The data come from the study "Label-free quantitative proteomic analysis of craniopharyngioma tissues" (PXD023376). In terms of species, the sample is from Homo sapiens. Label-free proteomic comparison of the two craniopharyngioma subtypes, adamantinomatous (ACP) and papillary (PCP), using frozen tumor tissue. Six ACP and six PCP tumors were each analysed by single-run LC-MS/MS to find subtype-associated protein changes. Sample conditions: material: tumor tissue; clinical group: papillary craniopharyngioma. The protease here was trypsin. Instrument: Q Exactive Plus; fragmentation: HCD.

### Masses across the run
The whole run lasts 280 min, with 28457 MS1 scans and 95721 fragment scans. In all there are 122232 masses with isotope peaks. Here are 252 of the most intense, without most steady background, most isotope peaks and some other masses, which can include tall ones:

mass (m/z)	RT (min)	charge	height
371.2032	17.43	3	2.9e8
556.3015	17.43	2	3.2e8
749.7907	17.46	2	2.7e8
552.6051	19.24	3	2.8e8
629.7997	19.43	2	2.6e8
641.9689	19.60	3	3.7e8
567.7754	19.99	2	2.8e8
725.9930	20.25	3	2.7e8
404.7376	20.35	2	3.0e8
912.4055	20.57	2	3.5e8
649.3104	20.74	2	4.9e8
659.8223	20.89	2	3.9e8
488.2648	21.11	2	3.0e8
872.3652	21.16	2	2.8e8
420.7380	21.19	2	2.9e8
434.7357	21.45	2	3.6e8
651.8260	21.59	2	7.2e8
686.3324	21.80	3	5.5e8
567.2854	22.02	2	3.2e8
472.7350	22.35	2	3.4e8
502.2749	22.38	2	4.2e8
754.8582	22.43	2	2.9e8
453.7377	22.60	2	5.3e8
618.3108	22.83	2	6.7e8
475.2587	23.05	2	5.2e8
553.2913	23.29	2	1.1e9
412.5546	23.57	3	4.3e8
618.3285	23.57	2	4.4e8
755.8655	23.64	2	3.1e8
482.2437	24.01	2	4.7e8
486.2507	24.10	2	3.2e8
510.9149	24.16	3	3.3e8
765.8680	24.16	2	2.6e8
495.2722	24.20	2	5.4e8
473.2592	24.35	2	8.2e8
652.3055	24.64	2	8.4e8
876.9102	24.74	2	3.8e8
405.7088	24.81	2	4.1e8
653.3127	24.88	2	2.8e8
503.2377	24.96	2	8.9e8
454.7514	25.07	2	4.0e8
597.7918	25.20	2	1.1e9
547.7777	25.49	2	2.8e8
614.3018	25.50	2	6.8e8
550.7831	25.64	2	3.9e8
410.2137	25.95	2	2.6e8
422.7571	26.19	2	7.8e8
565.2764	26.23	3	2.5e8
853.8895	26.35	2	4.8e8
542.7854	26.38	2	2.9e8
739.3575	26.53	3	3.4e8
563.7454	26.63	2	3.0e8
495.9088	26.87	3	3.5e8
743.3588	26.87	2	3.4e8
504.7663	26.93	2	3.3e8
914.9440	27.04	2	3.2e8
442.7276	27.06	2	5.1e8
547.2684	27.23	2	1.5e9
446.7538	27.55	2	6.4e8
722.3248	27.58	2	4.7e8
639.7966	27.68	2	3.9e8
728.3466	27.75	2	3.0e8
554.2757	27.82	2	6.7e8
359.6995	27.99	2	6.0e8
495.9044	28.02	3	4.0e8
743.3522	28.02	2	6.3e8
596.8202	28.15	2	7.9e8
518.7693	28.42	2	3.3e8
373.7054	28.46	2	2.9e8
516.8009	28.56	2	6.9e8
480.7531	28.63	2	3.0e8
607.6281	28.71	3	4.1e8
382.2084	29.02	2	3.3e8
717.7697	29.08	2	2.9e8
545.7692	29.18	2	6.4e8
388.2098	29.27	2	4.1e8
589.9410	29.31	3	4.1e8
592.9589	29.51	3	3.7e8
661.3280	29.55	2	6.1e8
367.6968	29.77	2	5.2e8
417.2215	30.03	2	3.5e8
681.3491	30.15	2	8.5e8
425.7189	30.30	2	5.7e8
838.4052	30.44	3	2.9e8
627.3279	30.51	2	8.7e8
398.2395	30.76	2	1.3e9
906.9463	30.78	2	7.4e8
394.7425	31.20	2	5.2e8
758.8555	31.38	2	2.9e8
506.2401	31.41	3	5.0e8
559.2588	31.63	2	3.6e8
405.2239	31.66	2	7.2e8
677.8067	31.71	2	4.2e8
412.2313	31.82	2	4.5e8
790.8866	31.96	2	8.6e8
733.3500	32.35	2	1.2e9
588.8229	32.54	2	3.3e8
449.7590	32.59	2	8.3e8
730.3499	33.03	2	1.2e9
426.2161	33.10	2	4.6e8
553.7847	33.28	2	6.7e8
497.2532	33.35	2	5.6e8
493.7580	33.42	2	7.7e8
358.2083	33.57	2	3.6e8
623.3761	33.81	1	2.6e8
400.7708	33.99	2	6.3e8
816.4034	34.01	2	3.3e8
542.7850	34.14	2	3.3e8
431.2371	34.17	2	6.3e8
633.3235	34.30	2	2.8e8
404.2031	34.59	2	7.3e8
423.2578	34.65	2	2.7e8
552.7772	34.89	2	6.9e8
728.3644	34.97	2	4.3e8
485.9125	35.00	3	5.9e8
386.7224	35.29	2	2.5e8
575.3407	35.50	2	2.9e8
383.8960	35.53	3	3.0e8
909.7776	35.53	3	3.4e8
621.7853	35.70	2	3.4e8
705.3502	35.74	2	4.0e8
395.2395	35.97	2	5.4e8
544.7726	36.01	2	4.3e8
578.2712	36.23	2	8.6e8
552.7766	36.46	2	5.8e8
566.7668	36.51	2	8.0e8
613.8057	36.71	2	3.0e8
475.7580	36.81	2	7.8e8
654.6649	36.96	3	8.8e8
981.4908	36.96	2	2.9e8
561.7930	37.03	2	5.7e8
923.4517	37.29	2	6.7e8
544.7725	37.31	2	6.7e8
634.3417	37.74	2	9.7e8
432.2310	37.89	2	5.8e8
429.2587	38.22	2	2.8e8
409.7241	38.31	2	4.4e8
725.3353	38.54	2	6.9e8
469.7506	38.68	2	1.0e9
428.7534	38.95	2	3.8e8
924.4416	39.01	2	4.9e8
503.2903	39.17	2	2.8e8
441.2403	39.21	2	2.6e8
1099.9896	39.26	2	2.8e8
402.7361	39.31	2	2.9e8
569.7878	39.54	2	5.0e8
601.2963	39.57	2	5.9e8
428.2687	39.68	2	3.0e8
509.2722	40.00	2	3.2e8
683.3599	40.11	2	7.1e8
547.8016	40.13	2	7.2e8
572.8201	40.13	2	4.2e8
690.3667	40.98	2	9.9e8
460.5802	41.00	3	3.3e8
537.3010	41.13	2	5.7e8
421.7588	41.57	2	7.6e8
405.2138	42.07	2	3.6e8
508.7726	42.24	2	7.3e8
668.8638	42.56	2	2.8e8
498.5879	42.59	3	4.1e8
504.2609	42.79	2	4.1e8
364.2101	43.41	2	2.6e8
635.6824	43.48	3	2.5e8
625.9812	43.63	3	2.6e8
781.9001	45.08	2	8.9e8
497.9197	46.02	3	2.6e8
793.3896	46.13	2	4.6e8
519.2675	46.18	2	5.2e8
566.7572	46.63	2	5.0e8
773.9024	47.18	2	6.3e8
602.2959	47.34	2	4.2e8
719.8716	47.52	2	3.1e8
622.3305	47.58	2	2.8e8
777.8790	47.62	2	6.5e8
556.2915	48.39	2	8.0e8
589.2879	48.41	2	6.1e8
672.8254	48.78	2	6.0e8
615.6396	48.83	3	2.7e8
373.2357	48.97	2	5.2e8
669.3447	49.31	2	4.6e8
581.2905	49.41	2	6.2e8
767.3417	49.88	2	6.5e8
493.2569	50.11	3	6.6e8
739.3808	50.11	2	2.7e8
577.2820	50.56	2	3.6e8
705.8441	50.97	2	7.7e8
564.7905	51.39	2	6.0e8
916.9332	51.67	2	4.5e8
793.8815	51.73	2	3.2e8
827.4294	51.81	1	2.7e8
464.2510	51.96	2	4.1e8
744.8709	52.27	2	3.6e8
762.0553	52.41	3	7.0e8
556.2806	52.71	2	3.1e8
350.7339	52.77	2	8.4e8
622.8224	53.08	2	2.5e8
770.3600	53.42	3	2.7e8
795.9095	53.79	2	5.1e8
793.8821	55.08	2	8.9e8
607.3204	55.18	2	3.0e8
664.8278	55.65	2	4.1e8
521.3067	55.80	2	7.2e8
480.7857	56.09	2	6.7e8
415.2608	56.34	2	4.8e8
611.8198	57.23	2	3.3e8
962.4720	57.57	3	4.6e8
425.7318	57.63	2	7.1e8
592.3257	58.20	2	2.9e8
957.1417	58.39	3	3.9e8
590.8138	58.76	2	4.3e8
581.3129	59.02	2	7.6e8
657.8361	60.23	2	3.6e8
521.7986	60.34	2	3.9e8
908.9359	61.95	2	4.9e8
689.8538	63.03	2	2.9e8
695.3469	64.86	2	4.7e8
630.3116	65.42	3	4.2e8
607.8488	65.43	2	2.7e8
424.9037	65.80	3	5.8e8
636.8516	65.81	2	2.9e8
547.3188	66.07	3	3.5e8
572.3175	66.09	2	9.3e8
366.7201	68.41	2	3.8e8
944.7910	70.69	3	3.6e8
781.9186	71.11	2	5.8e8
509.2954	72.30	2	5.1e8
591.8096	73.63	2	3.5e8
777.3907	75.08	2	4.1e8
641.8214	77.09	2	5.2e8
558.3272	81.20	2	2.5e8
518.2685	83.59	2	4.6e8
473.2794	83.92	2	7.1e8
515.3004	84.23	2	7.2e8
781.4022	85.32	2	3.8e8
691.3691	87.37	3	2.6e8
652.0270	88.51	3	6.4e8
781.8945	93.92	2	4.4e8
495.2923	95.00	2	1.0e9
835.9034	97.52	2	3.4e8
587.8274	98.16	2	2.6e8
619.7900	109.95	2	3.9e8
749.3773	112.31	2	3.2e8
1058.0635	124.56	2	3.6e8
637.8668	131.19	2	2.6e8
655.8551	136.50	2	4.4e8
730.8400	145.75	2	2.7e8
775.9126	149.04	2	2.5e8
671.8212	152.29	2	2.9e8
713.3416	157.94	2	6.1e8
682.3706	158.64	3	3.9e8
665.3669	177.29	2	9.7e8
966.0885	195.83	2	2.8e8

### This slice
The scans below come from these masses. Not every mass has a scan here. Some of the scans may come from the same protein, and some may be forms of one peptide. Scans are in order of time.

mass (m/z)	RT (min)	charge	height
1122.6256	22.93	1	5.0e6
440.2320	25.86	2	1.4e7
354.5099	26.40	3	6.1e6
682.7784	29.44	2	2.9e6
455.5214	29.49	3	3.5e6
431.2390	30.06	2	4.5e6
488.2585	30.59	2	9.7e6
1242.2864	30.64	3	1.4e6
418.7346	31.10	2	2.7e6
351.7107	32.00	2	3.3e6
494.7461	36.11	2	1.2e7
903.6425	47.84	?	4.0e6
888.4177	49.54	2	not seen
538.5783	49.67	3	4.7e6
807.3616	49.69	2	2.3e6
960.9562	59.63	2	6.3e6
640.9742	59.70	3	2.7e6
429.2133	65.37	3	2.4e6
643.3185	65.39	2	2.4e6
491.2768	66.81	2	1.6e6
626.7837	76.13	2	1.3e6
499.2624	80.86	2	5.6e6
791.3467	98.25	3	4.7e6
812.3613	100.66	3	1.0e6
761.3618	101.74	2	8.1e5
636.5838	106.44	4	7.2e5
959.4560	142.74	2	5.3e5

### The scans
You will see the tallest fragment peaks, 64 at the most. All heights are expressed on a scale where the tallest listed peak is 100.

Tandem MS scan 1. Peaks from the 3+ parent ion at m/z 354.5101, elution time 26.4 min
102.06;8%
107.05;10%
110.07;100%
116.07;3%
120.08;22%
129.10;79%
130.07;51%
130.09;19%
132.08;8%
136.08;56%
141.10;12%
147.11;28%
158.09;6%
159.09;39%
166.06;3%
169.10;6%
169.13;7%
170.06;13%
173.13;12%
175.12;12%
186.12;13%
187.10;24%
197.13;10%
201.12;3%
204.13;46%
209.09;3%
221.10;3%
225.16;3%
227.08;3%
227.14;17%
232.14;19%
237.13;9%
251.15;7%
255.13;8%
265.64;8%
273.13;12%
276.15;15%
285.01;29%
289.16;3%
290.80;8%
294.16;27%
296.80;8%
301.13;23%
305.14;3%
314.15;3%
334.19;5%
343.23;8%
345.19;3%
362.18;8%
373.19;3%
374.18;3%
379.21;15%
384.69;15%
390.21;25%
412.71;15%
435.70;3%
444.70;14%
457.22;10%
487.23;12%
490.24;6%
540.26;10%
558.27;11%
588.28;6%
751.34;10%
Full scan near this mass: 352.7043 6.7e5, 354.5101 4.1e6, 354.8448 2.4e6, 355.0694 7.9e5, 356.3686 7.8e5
Proposed sequence: GVHYTNWGK (99%)
From: Macrophage mannose receptor 1 (MRC1, P22897)
Peak identities: imm H 110.07, a2 129.10, y1-NH3 130.09, imm Y 136.08, y1 147.11, imm W 159.09, y2-H2O 186.12, y3-NH3^2+ 187.10, y2 204.13, internal VH 237.13, internal HY-CO 273.13, b3-H2O 276.15, b3 294.16, internal HY 301.13, y3-NH3 373.19, y3 390.21, y7-NH3^2+ 444.70, b4 457.22, y4-NH3 487.23, b5-H2O 540.26, b5 558.27, y5-NH3 588.28, y6-NH3 751.34

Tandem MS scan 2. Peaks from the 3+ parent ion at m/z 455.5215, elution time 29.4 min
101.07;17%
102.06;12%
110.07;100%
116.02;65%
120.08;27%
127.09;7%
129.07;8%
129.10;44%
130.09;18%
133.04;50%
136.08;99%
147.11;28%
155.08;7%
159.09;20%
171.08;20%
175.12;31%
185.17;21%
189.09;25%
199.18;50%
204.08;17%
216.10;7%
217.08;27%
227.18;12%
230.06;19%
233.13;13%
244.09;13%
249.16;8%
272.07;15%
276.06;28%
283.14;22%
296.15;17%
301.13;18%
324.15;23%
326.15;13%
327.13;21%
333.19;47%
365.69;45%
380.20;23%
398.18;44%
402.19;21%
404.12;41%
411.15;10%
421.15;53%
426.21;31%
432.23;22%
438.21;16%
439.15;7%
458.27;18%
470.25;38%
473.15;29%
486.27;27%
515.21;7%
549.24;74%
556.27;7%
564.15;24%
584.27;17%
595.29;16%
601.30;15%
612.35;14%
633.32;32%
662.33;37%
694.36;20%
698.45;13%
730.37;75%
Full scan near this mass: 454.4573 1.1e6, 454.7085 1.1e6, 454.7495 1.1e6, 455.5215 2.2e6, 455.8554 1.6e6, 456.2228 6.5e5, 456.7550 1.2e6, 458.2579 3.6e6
Proposed sequence: C(cam)DQC(cam)APYHWK (99%)
From: Laminin subunit beta-3 (LAMB3, Q13751)
Peak identities: imm Q 101.07, imm H 110.07, y1-H2O 129.10, y1-NH3 130.09, a1 133.04, imm Y 136.08, y1 147.11, imm W 159.09, b2 276.06, y2 333.19, y5^2+ 365.69, internal PYH 398.18, b3 404.12, y3 470.25, b4 564.15, y4 633.32, y5 730.37

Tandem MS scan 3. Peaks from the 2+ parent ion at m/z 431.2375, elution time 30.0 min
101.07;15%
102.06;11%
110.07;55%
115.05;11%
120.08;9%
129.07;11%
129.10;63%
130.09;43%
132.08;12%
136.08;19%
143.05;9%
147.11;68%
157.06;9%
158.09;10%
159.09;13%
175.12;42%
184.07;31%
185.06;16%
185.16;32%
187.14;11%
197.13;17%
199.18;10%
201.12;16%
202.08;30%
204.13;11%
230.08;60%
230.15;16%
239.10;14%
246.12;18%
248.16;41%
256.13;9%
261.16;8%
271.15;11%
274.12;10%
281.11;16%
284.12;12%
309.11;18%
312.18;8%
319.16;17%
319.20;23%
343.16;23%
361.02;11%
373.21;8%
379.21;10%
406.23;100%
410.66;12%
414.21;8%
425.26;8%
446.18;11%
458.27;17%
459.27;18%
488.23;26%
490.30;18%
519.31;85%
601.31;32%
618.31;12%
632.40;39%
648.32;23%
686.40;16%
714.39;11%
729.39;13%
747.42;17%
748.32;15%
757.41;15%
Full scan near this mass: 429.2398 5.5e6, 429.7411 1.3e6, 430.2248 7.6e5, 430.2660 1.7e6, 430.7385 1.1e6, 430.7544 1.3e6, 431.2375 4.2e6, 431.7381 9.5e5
Proposed sequence: NDLISATK (50%) / NDLLSATK (50%)
These differ only by I and L, which have the same mass.
From: Inter-alpha-trypsin inhibitor heavy chain H2 (ITIH2, P19823) (or a close relative)
Peak identities for the first candidate: y1-H2O 129.10, y1-NH3 130.09, y1 147.11, a2 202.08, b2 230.08, y2-H2O 230.15, y2 248.16, y3 319.20, b3 343.16, internal ISAT 373.21, y4 406.23, y5 519.31, y6 632.40, y7 747.42

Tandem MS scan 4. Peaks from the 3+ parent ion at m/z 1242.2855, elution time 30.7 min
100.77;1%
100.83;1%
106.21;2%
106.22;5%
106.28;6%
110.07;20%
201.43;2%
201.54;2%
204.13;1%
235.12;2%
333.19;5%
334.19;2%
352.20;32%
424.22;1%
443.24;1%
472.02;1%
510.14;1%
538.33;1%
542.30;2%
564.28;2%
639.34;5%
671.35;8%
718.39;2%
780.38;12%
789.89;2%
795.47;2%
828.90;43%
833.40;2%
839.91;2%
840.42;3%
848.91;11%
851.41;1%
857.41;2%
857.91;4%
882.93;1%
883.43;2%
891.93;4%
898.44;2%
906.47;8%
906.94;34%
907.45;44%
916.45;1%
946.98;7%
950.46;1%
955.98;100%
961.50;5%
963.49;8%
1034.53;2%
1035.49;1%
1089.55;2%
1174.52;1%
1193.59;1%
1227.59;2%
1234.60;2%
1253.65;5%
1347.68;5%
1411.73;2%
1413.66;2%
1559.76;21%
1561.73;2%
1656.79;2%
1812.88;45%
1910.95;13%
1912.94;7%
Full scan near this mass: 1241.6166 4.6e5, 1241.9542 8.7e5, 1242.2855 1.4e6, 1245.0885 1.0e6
Proposed sequence: no reliable match

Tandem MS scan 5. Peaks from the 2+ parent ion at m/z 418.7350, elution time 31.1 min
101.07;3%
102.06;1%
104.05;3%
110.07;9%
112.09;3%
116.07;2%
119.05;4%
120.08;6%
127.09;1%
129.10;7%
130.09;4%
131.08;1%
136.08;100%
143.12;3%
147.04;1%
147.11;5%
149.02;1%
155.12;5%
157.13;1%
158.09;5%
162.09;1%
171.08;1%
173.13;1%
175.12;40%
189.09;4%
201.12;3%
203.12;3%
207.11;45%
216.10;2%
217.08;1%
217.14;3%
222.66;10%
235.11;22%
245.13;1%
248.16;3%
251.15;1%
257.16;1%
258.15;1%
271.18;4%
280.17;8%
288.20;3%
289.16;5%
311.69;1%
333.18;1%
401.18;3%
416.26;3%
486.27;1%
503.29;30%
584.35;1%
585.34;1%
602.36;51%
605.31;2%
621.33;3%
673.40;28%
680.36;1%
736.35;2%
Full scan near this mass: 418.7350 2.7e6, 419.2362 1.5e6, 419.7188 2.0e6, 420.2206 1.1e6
Proposed sequence: YAVSQLR (99%)
From: Laminin subunit beta-3 (LAMB3, Q13751)
Peak identities: imm Q 101.07, imm R-NH3 112.09, imm Y 136.08, y1-NH3 158.09, y1 175.12, a2 207.11, internal SQ 216.10, b2 235.11, internal AVS 258.15, y2-NH3 271.18, y2 288.20, y3 416.26, y4-NH3 486.27, y4 503.29, y5-H2O 584.35, y5-NH3 585.34, y5 602.36, y6 673.40

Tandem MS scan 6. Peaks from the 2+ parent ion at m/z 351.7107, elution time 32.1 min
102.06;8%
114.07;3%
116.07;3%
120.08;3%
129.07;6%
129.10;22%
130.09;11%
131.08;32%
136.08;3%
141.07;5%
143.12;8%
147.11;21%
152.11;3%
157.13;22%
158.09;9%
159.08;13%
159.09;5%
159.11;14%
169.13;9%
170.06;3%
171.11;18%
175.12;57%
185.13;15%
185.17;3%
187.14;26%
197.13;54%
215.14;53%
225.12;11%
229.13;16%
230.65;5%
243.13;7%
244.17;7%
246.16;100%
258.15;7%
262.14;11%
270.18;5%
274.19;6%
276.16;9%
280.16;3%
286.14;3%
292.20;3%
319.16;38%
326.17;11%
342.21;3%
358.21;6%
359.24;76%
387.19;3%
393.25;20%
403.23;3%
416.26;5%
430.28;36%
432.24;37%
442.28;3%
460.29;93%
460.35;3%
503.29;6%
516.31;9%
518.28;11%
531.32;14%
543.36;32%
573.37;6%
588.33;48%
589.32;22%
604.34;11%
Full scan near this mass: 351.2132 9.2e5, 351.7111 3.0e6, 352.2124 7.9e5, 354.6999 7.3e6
Proposed sequence: unknown

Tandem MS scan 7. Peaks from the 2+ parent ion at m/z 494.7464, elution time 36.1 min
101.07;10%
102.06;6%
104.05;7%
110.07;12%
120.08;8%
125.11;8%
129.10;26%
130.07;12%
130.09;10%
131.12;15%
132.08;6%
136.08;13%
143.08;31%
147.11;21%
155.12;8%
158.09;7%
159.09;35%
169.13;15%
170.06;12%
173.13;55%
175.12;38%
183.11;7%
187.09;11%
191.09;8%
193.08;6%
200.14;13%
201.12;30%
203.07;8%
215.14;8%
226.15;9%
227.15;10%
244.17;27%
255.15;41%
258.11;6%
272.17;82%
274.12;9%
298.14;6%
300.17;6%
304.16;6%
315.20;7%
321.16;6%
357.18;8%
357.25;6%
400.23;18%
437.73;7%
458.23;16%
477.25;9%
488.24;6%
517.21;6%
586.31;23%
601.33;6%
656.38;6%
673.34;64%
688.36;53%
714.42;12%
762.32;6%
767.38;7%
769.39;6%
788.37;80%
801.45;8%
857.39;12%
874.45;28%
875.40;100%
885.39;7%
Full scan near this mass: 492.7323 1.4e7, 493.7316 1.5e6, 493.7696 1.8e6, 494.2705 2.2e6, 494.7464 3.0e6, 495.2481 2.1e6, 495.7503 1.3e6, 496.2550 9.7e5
Proposed sequence: LSDSWQPR (99%)
From: CD109 antigen (CD109, Q6YHK3)
Peak identities: imm Q 101.07, y1-NH3 158.09, imm W 159.09, a2 173.13, y1 175.12, b2-H2O 183.11, b2 201.12, internal SD 203.07, y2-NH3 255.15, y2 272.17, internal SW 274.12, b3-H2O 298.14, y3 400.23, internal DSWQ 517.21, y4 586.31, y5 673.34, y6 788.37, y7-H2O 857.39, y7 875.40

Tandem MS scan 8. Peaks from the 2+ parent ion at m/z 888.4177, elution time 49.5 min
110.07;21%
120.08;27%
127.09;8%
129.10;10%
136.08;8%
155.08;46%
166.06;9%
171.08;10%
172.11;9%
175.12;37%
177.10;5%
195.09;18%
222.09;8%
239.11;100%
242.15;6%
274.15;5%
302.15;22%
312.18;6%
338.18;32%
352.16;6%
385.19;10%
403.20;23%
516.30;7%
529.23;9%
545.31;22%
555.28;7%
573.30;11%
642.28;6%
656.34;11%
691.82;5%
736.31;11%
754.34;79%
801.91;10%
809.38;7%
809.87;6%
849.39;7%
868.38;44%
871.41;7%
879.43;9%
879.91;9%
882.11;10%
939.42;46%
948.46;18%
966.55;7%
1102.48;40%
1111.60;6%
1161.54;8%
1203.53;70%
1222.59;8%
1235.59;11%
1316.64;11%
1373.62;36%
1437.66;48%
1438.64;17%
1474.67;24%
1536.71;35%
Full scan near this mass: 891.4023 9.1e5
Proposed sequence: PGFTGLTYANPQGC(cam)HR (99%)
From: Laminin subunit beta-3 (LAMB3, Q13751)
Peak identities: imm H 110.07, imm F 120.08, a2 127.09, imm Y 136.08, b2 155.08, y1 175.12, a3 274.15, b3 302.15, y2 312.18, b4-H2O 385.19, b4 403.20, y4 529.23, a6 545.31, b6-H2O 555.28, b6 573.30, b7-H2O 656.34, y6 754.34, y7 868.38, parent-H2O^2+ 879.43, parent-NH3^2+ 879.91, y8 939.42, y9 1102.48, y10 1203.53, y11 1316.64, y12 1373.62, y13 1474.67

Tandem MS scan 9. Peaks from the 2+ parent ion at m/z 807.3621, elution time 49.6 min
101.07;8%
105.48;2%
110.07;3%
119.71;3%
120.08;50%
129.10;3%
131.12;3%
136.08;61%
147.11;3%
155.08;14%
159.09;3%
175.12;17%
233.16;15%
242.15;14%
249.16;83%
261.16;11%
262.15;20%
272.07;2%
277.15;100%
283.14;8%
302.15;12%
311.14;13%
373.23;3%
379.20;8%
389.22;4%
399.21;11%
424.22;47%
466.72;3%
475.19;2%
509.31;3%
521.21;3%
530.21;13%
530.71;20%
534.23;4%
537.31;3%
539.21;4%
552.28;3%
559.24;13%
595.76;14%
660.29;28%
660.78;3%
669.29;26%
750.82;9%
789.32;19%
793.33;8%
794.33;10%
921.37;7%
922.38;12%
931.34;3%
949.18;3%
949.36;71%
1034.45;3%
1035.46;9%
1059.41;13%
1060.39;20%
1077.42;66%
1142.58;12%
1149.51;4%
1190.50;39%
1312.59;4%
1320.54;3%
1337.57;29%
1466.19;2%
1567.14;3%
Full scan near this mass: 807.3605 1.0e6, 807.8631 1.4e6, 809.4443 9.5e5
Proposed sequence: LYFLQC(cam)ETC(cam)HSR (99%)
From: Eukaryotic translation initiation factor 2 subunit 2 (EIF2S2, P20042)
Peak identities: imm Q 101.07, imm H 110.07, imm F 120.08, imm Y 136.08, y1 175.12, internal FL-CO 233.16, internal LQ 242.15, a2 249.16, internal FL 261.16, y2 262.15, b2 277.15, internal YF-CO 283.14, internal YF 311.14, internal FLQ 389.22, y3 399.21, b3 424.22, y7^2+ 475.19, a4 509.31, y8-H2O^2+ 530.21, b4 537.31, y8^2+ 539.21, internal YFLQ 552.28, y4 559.24, y9^2+ 595.76, y5 660.29, y10-NH3^2+ 660.78, y10^2+ 669.29, y11^2+ 750.82, y6 789.32, y7 949.36, y8-H2O 1059.41, y8-NH3 1060.39, y8 1077.42, y9 1190.50, y10-NH3 1320.54, y10 1337.57

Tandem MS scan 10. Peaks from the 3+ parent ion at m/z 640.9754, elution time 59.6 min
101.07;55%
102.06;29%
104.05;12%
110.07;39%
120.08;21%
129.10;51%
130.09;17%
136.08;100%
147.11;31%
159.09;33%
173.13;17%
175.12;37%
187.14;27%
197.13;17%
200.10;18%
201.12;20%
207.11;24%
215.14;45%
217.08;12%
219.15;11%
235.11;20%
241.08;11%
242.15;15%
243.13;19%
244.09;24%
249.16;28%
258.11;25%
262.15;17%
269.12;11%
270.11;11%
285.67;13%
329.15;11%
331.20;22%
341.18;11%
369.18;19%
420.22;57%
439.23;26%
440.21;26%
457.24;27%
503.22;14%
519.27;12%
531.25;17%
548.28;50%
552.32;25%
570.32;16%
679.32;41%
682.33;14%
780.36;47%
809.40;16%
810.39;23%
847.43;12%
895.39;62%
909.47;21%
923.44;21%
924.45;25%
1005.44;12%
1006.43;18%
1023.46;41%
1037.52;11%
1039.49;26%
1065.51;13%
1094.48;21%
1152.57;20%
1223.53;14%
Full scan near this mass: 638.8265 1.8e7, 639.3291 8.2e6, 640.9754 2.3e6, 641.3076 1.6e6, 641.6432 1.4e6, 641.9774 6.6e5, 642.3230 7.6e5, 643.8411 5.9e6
Proposed sequence: QGTVALQEAQDTMQGTSR (99%)
From: Laminin subunit beta-3 (LAMB3, Q13751)
Peak identities: a1 101.07, imm E 102.06, imm M 104.05, internal TV-CO 173.13, y1 175.12, internal AQ 200.10, internal TV 201.12, internal DT 217.08, internal LQ 242.15, internal QD 244.09, internal QE 258.11, y2 262.15, b3-H2O 269.12, b3-NH3 270.11, internal QEA 329.15, b4-NH3 369.18, y4 420.22, b5-H2O 439.23, b5-NH3 440.21, b5 457.24, y9-H2O^2+ 503.22, y5-NH3 531.25, y5 548.28, b6-H2O 552.32, b6 570.32, y6 679.32, y7 780.36, b8-NH3 810.39, y8 895.39, y9-H2O 1005.44, y9-NH3 1006.43, y9 1023.46, y10 1094.48, y11 1223.53

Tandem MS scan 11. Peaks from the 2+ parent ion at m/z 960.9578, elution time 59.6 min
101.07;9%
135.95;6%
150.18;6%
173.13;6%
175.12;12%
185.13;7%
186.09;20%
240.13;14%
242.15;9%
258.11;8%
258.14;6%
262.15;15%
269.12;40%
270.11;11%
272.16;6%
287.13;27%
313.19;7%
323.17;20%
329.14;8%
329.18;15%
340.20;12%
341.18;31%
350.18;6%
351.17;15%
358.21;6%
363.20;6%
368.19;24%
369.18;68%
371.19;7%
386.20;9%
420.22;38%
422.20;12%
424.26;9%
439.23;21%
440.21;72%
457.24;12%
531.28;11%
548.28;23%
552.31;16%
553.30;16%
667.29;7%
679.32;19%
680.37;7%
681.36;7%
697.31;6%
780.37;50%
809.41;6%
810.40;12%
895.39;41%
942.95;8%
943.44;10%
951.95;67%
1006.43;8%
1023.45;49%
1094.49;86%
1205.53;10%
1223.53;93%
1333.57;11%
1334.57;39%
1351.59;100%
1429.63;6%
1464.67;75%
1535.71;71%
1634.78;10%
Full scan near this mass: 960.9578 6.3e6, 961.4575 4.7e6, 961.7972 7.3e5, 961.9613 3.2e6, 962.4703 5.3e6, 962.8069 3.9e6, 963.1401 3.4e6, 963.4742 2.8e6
The same neutral mass as scan 10, in a different charge state and at about the same time. Recurring here: that scan's y4, y5, y6, y7, y8, y9, y10 and y11.
Proposed sequence: QGTVALQEAQDTMQGTSR (99%)
From: Laminin subunit beta-3 (LAMB3, Q13751)
Peak identities: a1 101.07, y1 175.12, internal AL 185.13, b2 186.09, internal GTV-H2O 240.13, internal LQ 242.15, internal QE 258.11, internal GTV 258.14, y2 262.15, b3-H2O 269.12, b3-NH3 270.11, internal TVA 272.16, b3 287.13, internal ALQ 313.19, internal QEA 329.14, internal GTVA 329.18, a4 358.21, y3 363.20, b4-H2O 368.19, b4-NH3 369.18, internal LQE 371.19, b4 386.20, y4 420.22, b5-H2O 439.23, b5-NH3 440.21, b5 457.24, y5 548.28, b6-H2O 552.31, b6-NH3 553.30, y12-H2O^2+ 667.29, y6 679.32, b7-H2O 680.37, b7-NH3 681.36, y7 780.37, b8-H2O 809.41, b8-NH3 810.40, y8 895.39, parent-H2O^2+ 951.95, y9-NH3 1006.43, y9 1023.45, y10 1094.49, y11-H2O 1205.53, y11 1223.53, y12-H2O 1333.57, y12-NH3 1334.57, y12 1351.59, y13 1464.67, y14 1535.71, y15 1634.78

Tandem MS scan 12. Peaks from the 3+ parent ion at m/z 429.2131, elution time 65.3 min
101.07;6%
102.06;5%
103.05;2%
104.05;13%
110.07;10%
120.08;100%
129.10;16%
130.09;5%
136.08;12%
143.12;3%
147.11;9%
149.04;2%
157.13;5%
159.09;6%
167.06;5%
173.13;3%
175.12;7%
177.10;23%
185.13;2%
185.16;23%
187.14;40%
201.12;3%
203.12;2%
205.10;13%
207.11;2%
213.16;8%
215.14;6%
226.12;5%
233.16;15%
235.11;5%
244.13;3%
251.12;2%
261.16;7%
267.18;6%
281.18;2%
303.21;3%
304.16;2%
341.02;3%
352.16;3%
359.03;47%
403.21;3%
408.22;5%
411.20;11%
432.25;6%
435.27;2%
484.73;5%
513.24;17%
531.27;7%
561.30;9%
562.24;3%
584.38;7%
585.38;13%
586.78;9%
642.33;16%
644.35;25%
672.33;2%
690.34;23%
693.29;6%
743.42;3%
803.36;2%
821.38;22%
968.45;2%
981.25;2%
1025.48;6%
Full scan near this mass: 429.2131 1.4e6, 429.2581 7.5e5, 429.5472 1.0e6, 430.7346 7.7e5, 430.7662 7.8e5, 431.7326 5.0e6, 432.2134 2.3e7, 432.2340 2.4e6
Proposed sequence: IFGFMEEERK (99%)
From: Macrophage mannose receptor 1 (MRC1, P22897)
Peak identities: imm E 102.06, imm M 104.05, imm F 120.08, y1-H2O 129.10, y1-NH3 130.09, y1 147.11, internal FG-CO 177.10, internal FG 205.10, a2 233.16, b2 261.16, y2 303.21, internal FGF 352.16, y6^2+ 411.20, y3 432.25, y7^2+ 484.73, y8^2+ 513.24, y4 561.30, y9^2+ 586.78, y5-H2O 672.33, y5 690.34, y6-H2O 803.36, y6 821.38, y7 968.45, y8 1025.48

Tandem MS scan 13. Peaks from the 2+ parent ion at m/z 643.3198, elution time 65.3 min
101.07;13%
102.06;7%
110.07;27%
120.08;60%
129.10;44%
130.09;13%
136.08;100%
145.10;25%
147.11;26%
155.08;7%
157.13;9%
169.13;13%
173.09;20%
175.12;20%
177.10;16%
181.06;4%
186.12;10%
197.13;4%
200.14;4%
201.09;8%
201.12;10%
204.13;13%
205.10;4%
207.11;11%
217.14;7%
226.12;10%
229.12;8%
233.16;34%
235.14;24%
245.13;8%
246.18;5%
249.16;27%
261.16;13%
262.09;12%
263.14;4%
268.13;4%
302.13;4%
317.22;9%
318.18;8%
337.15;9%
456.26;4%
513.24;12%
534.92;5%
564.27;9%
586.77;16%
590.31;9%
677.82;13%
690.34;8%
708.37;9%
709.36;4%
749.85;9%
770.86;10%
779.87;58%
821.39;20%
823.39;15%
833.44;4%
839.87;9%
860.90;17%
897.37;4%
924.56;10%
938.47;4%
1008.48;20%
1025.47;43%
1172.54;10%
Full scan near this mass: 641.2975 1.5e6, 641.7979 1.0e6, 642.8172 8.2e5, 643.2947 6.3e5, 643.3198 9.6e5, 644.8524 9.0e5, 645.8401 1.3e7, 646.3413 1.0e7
Same neutral mass as scan 12, in a different charge state and at about the same time. Shared peaks include scan 12's b2, y1, y5, y6, y8, y8^2+ and y9^2+.
Proposed sequence: IFGFMEEERK (90%)
From: Macrophage mannose receptor 1 (MRC1, P22897)
Peak identities: imm E 102.06, imm F 120.08, y1-H2O 129.10, y1-NH3 130.09, y1 147.11, a2 233.16, b2 261.16, b3 318.18, y8^2+ 513.24, y9^2+ 586.77, y5 690.34, y6 821.39, y8 1025.47, y9 1172.54

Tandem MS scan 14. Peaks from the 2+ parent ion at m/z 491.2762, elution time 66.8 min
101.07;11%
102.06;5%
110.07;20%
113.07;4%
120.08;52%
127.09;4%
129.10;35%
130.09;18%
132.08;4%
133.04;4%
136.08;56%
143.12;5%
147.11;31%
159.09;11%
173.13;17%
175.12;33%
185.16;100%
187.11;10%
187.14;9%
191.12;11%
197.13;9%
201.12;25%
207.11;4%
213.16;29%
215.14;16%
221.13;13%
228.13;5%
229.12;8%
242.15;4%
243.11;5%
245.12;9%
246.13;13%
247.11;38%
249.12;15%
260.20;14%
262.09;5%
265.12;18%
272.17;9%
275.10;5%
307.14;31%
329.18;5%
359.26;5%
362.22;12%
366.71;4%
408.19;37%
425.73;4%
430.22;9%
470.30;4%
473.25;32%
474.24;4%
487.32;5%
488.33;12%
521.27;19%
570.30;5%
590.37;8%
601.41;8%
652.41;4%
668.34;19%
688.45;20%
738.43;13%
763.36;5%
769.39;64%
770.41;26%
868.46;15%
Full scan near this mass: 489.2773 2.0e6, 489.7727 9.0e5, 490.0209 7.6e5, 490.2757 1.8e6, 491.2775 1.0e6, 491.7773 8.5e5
Proposed sequence: IVTFLTC(cam)K (99%)
From: Disintegrin and metalloproteinase domain-containing protein 28 (ADAM28, Q9UKQ2)
Peak identities: imm F 120.08, y1-H2O 129.10, y1-NH3 130.09, imm C(cam) 133.04, y1 147.11, a2 185.16, b2 213.16, y2 307.14, y3 408.19, y7-H2O^2+ 425.73, y4 521.27, y5 668.34, y6 769.39, y7 868.46

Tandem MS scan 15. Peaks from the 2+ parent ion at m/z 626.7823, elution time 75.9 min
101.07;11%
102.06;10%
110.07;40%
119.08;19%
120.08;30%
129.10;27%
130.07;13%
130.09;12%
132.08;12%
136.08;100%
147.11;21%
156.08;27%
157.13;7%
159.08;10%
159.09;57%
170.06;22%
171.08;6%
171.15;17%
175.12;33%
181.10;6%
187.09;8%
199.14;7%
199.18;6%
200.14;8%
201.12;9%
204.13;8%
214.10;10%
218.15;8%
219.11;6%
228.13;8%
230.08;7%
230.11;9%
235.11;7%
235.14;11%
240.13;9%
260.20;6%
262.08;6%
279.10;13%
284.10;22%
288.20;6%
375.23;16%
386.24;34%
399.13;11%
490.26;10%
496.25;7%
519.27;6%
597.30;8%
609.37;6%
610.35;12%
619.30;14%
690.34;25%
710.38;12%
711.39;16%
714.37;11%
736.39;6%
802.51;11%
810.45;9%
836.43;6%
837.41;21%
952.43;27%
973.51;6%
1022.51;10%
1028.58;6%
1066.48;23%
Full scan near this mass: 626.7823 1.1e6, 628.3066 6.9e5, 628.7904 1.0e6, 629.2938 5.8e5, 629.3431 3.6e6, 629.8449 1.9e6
Proposed sequence: WNDFAEDSLR (99%)
From: Dynamin-like GTPase OPA1, mitochondrial (OPA1, O60313)
Peak identities: imm E 102.06, imm F 120.08, imm W 159.09, y1 175.12, b2-NH3 284.10, y2 288.20, y3 375.23, b3-NH3 399.13, y4 490.26, y5 619.30, y6 690.34, y7 837.41, y8 952.43, y9 1066.48

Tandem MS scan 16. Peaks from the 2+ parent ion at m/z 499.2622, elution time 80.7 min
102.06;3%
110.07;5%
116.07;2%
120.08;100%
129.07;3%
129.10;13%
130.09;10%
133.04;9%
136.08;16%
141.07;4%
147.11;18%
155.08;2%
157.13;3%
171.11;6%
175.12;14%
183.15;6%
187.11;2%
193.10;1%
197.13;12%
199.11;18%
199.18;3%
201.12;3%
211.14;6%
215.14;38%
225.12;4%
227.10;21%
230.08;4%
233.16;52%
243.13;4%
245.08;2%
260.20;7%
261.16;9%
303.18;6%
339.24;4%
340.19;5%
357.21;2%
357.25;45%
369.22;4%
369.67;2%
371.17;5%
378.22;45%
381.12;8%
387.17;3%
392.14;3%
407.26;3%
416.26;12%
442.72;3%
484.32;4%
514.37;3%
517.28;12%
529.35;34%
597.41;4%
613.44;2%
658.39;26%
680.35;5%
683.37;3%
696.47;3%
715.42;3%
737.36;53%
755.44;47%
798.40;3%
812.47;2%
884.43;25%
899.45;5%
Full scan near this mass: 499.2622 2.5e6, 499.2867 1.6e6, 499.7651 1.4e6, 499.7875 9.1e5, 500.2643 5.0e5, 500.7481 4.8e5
Proposed sequence: LFGYC(cam)PLK (99%)
From: Macrophage mannose receptor 1 (MRC1, P22897)
Peak identities: imm F 120.08, y1-H2O 129.10, y1-NH3 130.09, imm C(cam) 133.04, imm Y 136.08, y1 147.11, internal PL-CO 183.15, internal PL 211.14, a2 233.16, y2 260.20, b2 261.16, y3-H2O 339.24, y3 357.25, internal C(cam)PL 371.17, internal GYC(cam) 381.12, y7^2+ 442.72, y4 517.28, y5 680.35, y6 737.36, y7 884.43
Likely co-fragmented peptide: ELPELLQR, charge 2, m/z 499.29; its peaks: y1 175.12, b2 243.13, y2 303.18, b3 340.19, y3 416.26, y4 529.35, y5 658.39, y6 755.44

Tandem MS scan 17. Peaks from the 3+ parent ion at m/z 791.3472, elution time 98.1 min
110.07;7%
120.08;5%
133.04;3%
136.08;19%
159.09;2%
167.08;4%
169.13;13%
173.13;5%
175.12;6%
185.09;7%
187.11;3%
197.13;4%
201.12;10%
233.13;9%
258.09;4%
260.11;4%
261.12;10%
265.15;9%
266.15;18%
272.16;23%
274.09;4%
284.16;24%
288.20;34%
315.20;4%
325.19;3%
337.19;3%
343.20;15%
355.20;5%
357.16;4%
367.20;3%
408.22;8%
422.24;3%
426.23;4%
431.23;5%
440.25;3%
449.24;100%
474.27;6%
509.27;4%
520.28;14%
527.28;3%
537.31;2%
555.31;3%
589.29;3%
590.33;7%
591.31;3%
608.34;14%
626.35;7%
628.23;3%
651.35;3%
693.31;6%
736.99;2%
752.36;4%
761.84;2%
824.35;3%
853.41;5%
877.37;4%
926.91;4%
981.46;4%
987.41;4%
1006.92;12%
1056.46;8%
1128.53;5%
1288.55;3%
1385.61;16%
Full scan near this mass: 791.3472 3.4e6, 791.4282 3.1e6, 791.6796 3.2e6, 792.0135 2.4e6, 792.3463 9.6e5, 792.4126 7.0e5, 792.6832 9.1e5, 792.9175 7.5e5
Proposed sequence: YPVC(cam)VAC(cam)HPC(cam)FQTYDADLR (99%)
From: Laminin subunit beta-3 (LAMB3, Q13751)
Peak identities: imm H 110.07, imm F 120.08, imm C(cam) 133.04, imm Y 136.08, y1 175.12, a2 233.13, b2 261.12, y2 288.20, internal PVC(cam) 357.16, y4 474.27, y5 589.29, y11^2+ 693.31, y18^3+ 736.99, y6 752.36, y12^2+ 761.84, y7 853.41, y14^2+ 877.37, y15^2+ 926.91, y8 981.46, b8 987.41, y16^2+ 1006.92, y17^2+ 1056.46, y9 1128.53, y10 1288.55, y11 1385.61

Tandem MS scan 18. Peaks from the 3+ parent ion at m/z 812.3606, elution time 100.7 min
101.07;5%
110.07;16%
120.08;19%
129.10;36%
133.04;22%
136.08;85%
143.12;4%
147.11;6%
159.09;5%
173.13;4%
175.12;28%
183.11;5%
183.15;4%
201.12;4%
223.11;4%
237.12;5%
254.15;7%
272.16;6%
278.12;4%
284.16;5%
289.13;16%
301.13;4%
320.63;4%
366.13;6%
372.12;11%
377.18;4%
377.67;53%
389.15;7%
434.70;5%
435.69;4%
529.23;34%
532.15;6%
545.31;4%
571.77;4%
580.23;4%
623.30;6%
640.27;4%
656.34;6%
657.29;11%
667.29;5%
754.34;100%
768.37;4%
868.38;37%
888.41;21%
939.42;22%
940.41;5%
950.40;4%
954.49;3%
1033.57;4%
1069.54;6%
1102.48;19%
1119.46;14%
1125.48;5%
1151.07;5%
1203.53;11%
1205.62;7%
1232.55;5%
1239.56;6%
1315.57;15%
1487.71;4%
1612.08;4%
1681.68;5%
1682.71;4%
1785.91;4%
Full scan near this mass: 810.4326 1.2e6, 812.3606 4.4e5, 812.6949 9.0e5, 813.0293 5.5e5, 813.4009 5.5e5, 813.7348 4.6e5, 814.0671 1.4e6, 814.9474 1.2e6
Compared with scan 8, the neutral mass is about 659.24 Da heavier. The peaks in common include scan 8's y1, y4, y6, y7, y8, y9 and y10. Shifted by that mass: scan 8's b6 to 1232.55 (b11 here).
Proposed sequence: C(pyrocam)DLC(cam)KPGFTGLTYANPQGC(cam)HR (70%)
From: Laminin subunit beta-3 (LAMB3, Q13751), if the peptide is right
Peak identities: imm Q 101.07, imm H 110.07, imm F 120.08, imm C(cam) 133.04, imm Y 136.08, y1 175.12, internal TGL-H2O 254.15, internal TGL 272.16, internal C(cam)K 289.13, y5-NH3^2+ 320.63, b3 372.12, y6^2+ 377.67, internal DLC(cam) 389.15, y7^2+ 434.70, y4 529.23, b4 532.15, internal PQGC(cam)H 580.23, y5-NH3 640.27, y5 657.29, y6 754.34, y7 868.38, y8 939.42, y9 1102.48, b10 1119.46, y10 1203.53, b11 1232.55, b12-H2O 1315.57

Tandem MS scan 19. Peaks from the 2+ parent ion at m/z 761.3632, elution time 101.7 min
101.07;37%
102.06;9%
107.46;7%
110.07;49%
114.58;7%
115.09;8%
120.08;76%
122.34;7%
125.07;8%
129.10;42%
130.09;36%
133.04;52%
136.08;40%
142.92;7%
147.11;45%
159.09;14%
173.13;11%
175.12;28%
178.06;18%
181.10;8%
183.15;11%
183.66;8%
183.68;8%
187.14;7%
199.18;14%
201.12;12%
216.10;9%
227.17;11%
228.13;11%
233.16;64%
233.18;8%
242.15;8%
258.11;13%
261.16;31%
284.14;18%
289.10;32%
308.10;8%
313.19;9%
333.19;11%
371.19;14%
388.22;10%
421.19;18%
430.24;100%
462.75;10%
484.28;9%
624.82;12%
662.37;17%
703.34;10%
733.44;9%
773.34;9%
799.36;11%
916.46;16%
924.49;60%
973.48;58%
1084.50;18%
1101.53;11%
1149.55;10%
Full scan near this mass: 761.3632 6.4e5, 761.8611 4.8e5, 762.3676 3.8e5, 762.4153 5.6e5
Proposed sequence: LFC(cam)QGGSDNLPWK (99%)
From: Disintegrin and metalloproteinase domain-containing protein 28 (ADAM28, Q9UKQ2)
Peak identities: imm Q 101.07, imm F 120.08, y1-H2O 129.10, y1-NH3 130.09, imm C(cam) 133.04, y1 147.11, imm W 159.09, internal NL 228.13, a2 233.16, b2 261.16, internal PW 284.14, internal C(cam)Q 289.10, internal FC(cam) 308.10, y2 333.19, b3 421.19, y3 430.24, y8 916.46, y9 973.48, y10-NH3 1084.50, y10 1101.53

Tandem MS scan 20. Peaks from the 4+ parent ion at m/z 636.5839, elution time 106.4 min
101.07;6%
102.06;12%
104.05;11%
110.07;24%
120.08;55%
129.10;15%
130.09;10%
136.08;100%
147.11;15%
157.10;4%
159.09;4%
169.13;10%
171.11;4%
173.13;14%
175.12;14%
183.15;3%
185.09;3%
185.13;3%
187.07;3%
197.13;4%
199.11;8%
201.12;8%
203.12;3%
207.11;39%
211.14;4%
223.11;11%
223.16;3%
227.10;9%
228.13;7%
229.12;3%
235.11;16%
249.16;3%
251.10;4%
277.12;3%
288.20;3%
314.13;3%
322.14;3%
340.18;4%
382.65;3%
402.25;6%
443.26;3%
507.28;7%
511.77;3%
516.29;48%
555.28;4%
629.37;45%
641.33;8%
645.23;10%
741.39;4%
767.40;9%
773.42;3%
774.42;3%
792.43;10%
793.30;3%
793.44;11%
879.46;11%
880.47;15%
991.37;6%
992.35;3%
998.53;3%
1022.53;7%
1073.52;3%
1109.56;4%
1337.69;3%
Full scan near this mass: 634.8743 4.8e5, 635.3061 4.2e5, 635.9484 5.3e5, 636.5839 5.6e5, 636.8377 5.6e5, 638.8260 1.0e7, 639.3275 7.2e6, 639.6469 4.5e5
Proposed sequence: AYSPELIVHPVLDSPNAVHEVEK (90%)
From: ATP-dependent (S)-NAD(P)H-hydrate dehydratase (NAXD, Q8IW45)
Peak identities: imm E 102.06, imm H 110.07, y1-H2O 129.10, y1-NH3 130.09, imm Y 136.08, y1 147.11, a2 207.11, b2 235.11, internal SPE 314.13, b3 322.14, internal PEL 340.18, y9^2+ 511.77, y10^2+ 555.28, y5 641.33, y20^3+ 741.39, y14^2+ 767.40, y18^2+ 998.53, y9 1022.53, y10 1109.56, y12 1337.69

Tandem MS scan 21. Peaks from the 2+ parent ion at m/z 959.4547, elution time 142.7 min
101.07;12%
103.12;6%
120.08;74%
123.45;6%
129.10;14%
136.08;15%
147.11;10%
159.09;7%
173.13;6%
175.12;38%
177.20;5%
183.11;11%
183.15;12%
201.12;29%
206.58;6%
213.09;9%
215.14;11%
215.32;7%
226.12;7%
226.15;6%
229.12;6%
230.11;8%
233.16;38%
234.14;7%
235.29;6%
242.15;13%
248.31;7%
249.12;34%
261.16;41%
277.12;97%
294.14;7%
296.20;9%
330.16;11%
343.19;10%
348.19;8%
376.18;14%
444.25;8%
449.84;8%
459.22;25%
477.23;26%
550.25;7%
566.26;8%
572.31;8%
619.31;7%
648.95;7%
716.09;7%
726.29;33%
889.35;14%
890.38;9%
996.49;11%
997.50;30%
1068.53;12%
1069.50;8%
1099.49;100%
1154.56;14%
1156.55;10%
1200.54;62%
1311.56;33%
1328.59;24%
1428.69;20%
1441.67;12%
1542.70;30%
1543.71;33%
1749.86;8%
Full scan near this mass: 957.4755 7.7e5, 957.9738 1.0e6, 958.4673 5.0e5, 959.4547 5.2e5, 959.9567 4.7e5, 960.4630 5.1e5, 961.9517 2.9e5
Proposed sequence: FEVTLQTPLYC(cam)SMNSK (99%)
From: CD109 antigen (CD109, Q6YHK3)
Peak identities: imm Q 101.07, imm F 120.08, y1-H2O 129.10, imm Y 136.08, y1 147.11, internal VT-CO 173.13, internal VT-H2O 183.11, internal VT 201.12, internal TL 215.14, internal EV 229.12, internal QT 230.11, y2 234.14, internal LQ 242.15, a2 249.12, b2 277.12, internal EVT 330.16, internal TLQ 343.19, y3 348.19, b3 376.18, internal TLQT 444.25, b4-H2O 459.22, b4 477.23, y9^2+ 550.25, y5 566.26, b5-H2O 572.31, y6 726.29, y7 889.35, y9 1099.49, y10 1200.54, y11-NH3 1311.56, y11 1328.59, y12 1441.67, y13 1542.70, y13 isotope 1543.71

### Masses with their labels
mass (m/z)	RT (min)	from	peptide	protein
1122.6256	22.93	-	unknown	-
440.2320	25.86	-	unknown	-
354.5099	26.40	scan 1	GVHYTNWGK	MRC1
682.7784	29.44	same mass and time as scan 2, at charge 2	C(cam)DQC(cam)APYHWK	LAMB3
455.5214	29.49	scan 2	C(cam)DQC(cam)APYHWK	LAMB3
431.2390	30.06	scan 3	NDLISATK (I or L uncertain)	ITIH2 (or a close relative)
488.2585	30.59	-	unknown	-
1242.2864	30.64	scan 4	unknown	-
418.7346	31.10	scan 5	YAVSQLR	LAMB3
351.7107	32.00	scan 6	unknown	-
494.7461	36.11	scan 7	LSDSWQPR	CD109
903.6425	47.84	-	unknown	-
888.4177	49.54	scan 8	PGFTGLTYANPQGC(cam)HR	LAMB3
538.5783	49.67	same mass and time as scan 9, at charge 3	LYFLQC(cam)ETC(cam)HSR	EIF2S2
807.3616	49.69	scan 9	LYFLQC(cam)ETC(cam)HSR	EIF2S2
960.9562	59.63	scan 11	QGTVALQEAQDTMQGTSR	LAMB3
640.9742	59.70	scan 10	QGTVALQEAQDTMQGTSR	LAMB3
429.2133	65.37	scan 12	IFGFMEEERK	MRC1
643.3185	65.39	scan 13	IFGFMEEERK	MRC1
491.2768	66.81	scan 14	IVTFLTC(cam)K	ADAM28
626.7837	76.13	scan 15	WNDFAEDSLR	OPA1
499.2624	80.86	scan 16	LFGYC(cam)PLK	MRC1
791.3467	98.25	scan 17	YPVC(cam)VAC(cam)HPC(cam)FQTYDADLR	LAMB3
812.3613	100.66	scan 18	C(pyrocam)DLC(cam)KPGFTGLTYANPQGC(cam)HR (uncertain)	LAMB3, if the peptide is right
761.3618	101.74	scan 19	LFC(cam)QGGSDNLPWK	ADAM28
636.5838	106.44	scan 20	AYSPELIVHPVLDSPNAVHEVEK	NAXD
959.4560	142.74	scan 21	FEVTLQTPLYC(cam)SMNSK	CD109

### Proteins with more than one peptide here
- Scans 1, 12, 13 and 16: 3 peptides of Macrophage mannose receptor 1 (MRC1, P22897). These scans cover residues 205-212, 959-968 and 1027-1035 of its 1456 residues.
- Scans 2, 5, 8, 10, 11 and 17: 5 peptides of Laminin subunit beta-3 (LAMB3, Q13751). These scans cover residues 239-245, 415-430, 462-471, 575-593 and 989-1006 of its 1172 residues. Scan 18 may belong here too.
- Scans 7 and 21: 2 peptides of CD109 antigen (CD109, Q6YHK3). These scans cover residues 229-244 and 1131-1138 of its 1445 residues.
- Scans 14 and 19: 2 peptides of Disintegrin and metalloproteinase domain-containing protein 28 (ADAM28, Q9UKQ2). These scans cover residues 564-576 and 579-586 of its 775 residues.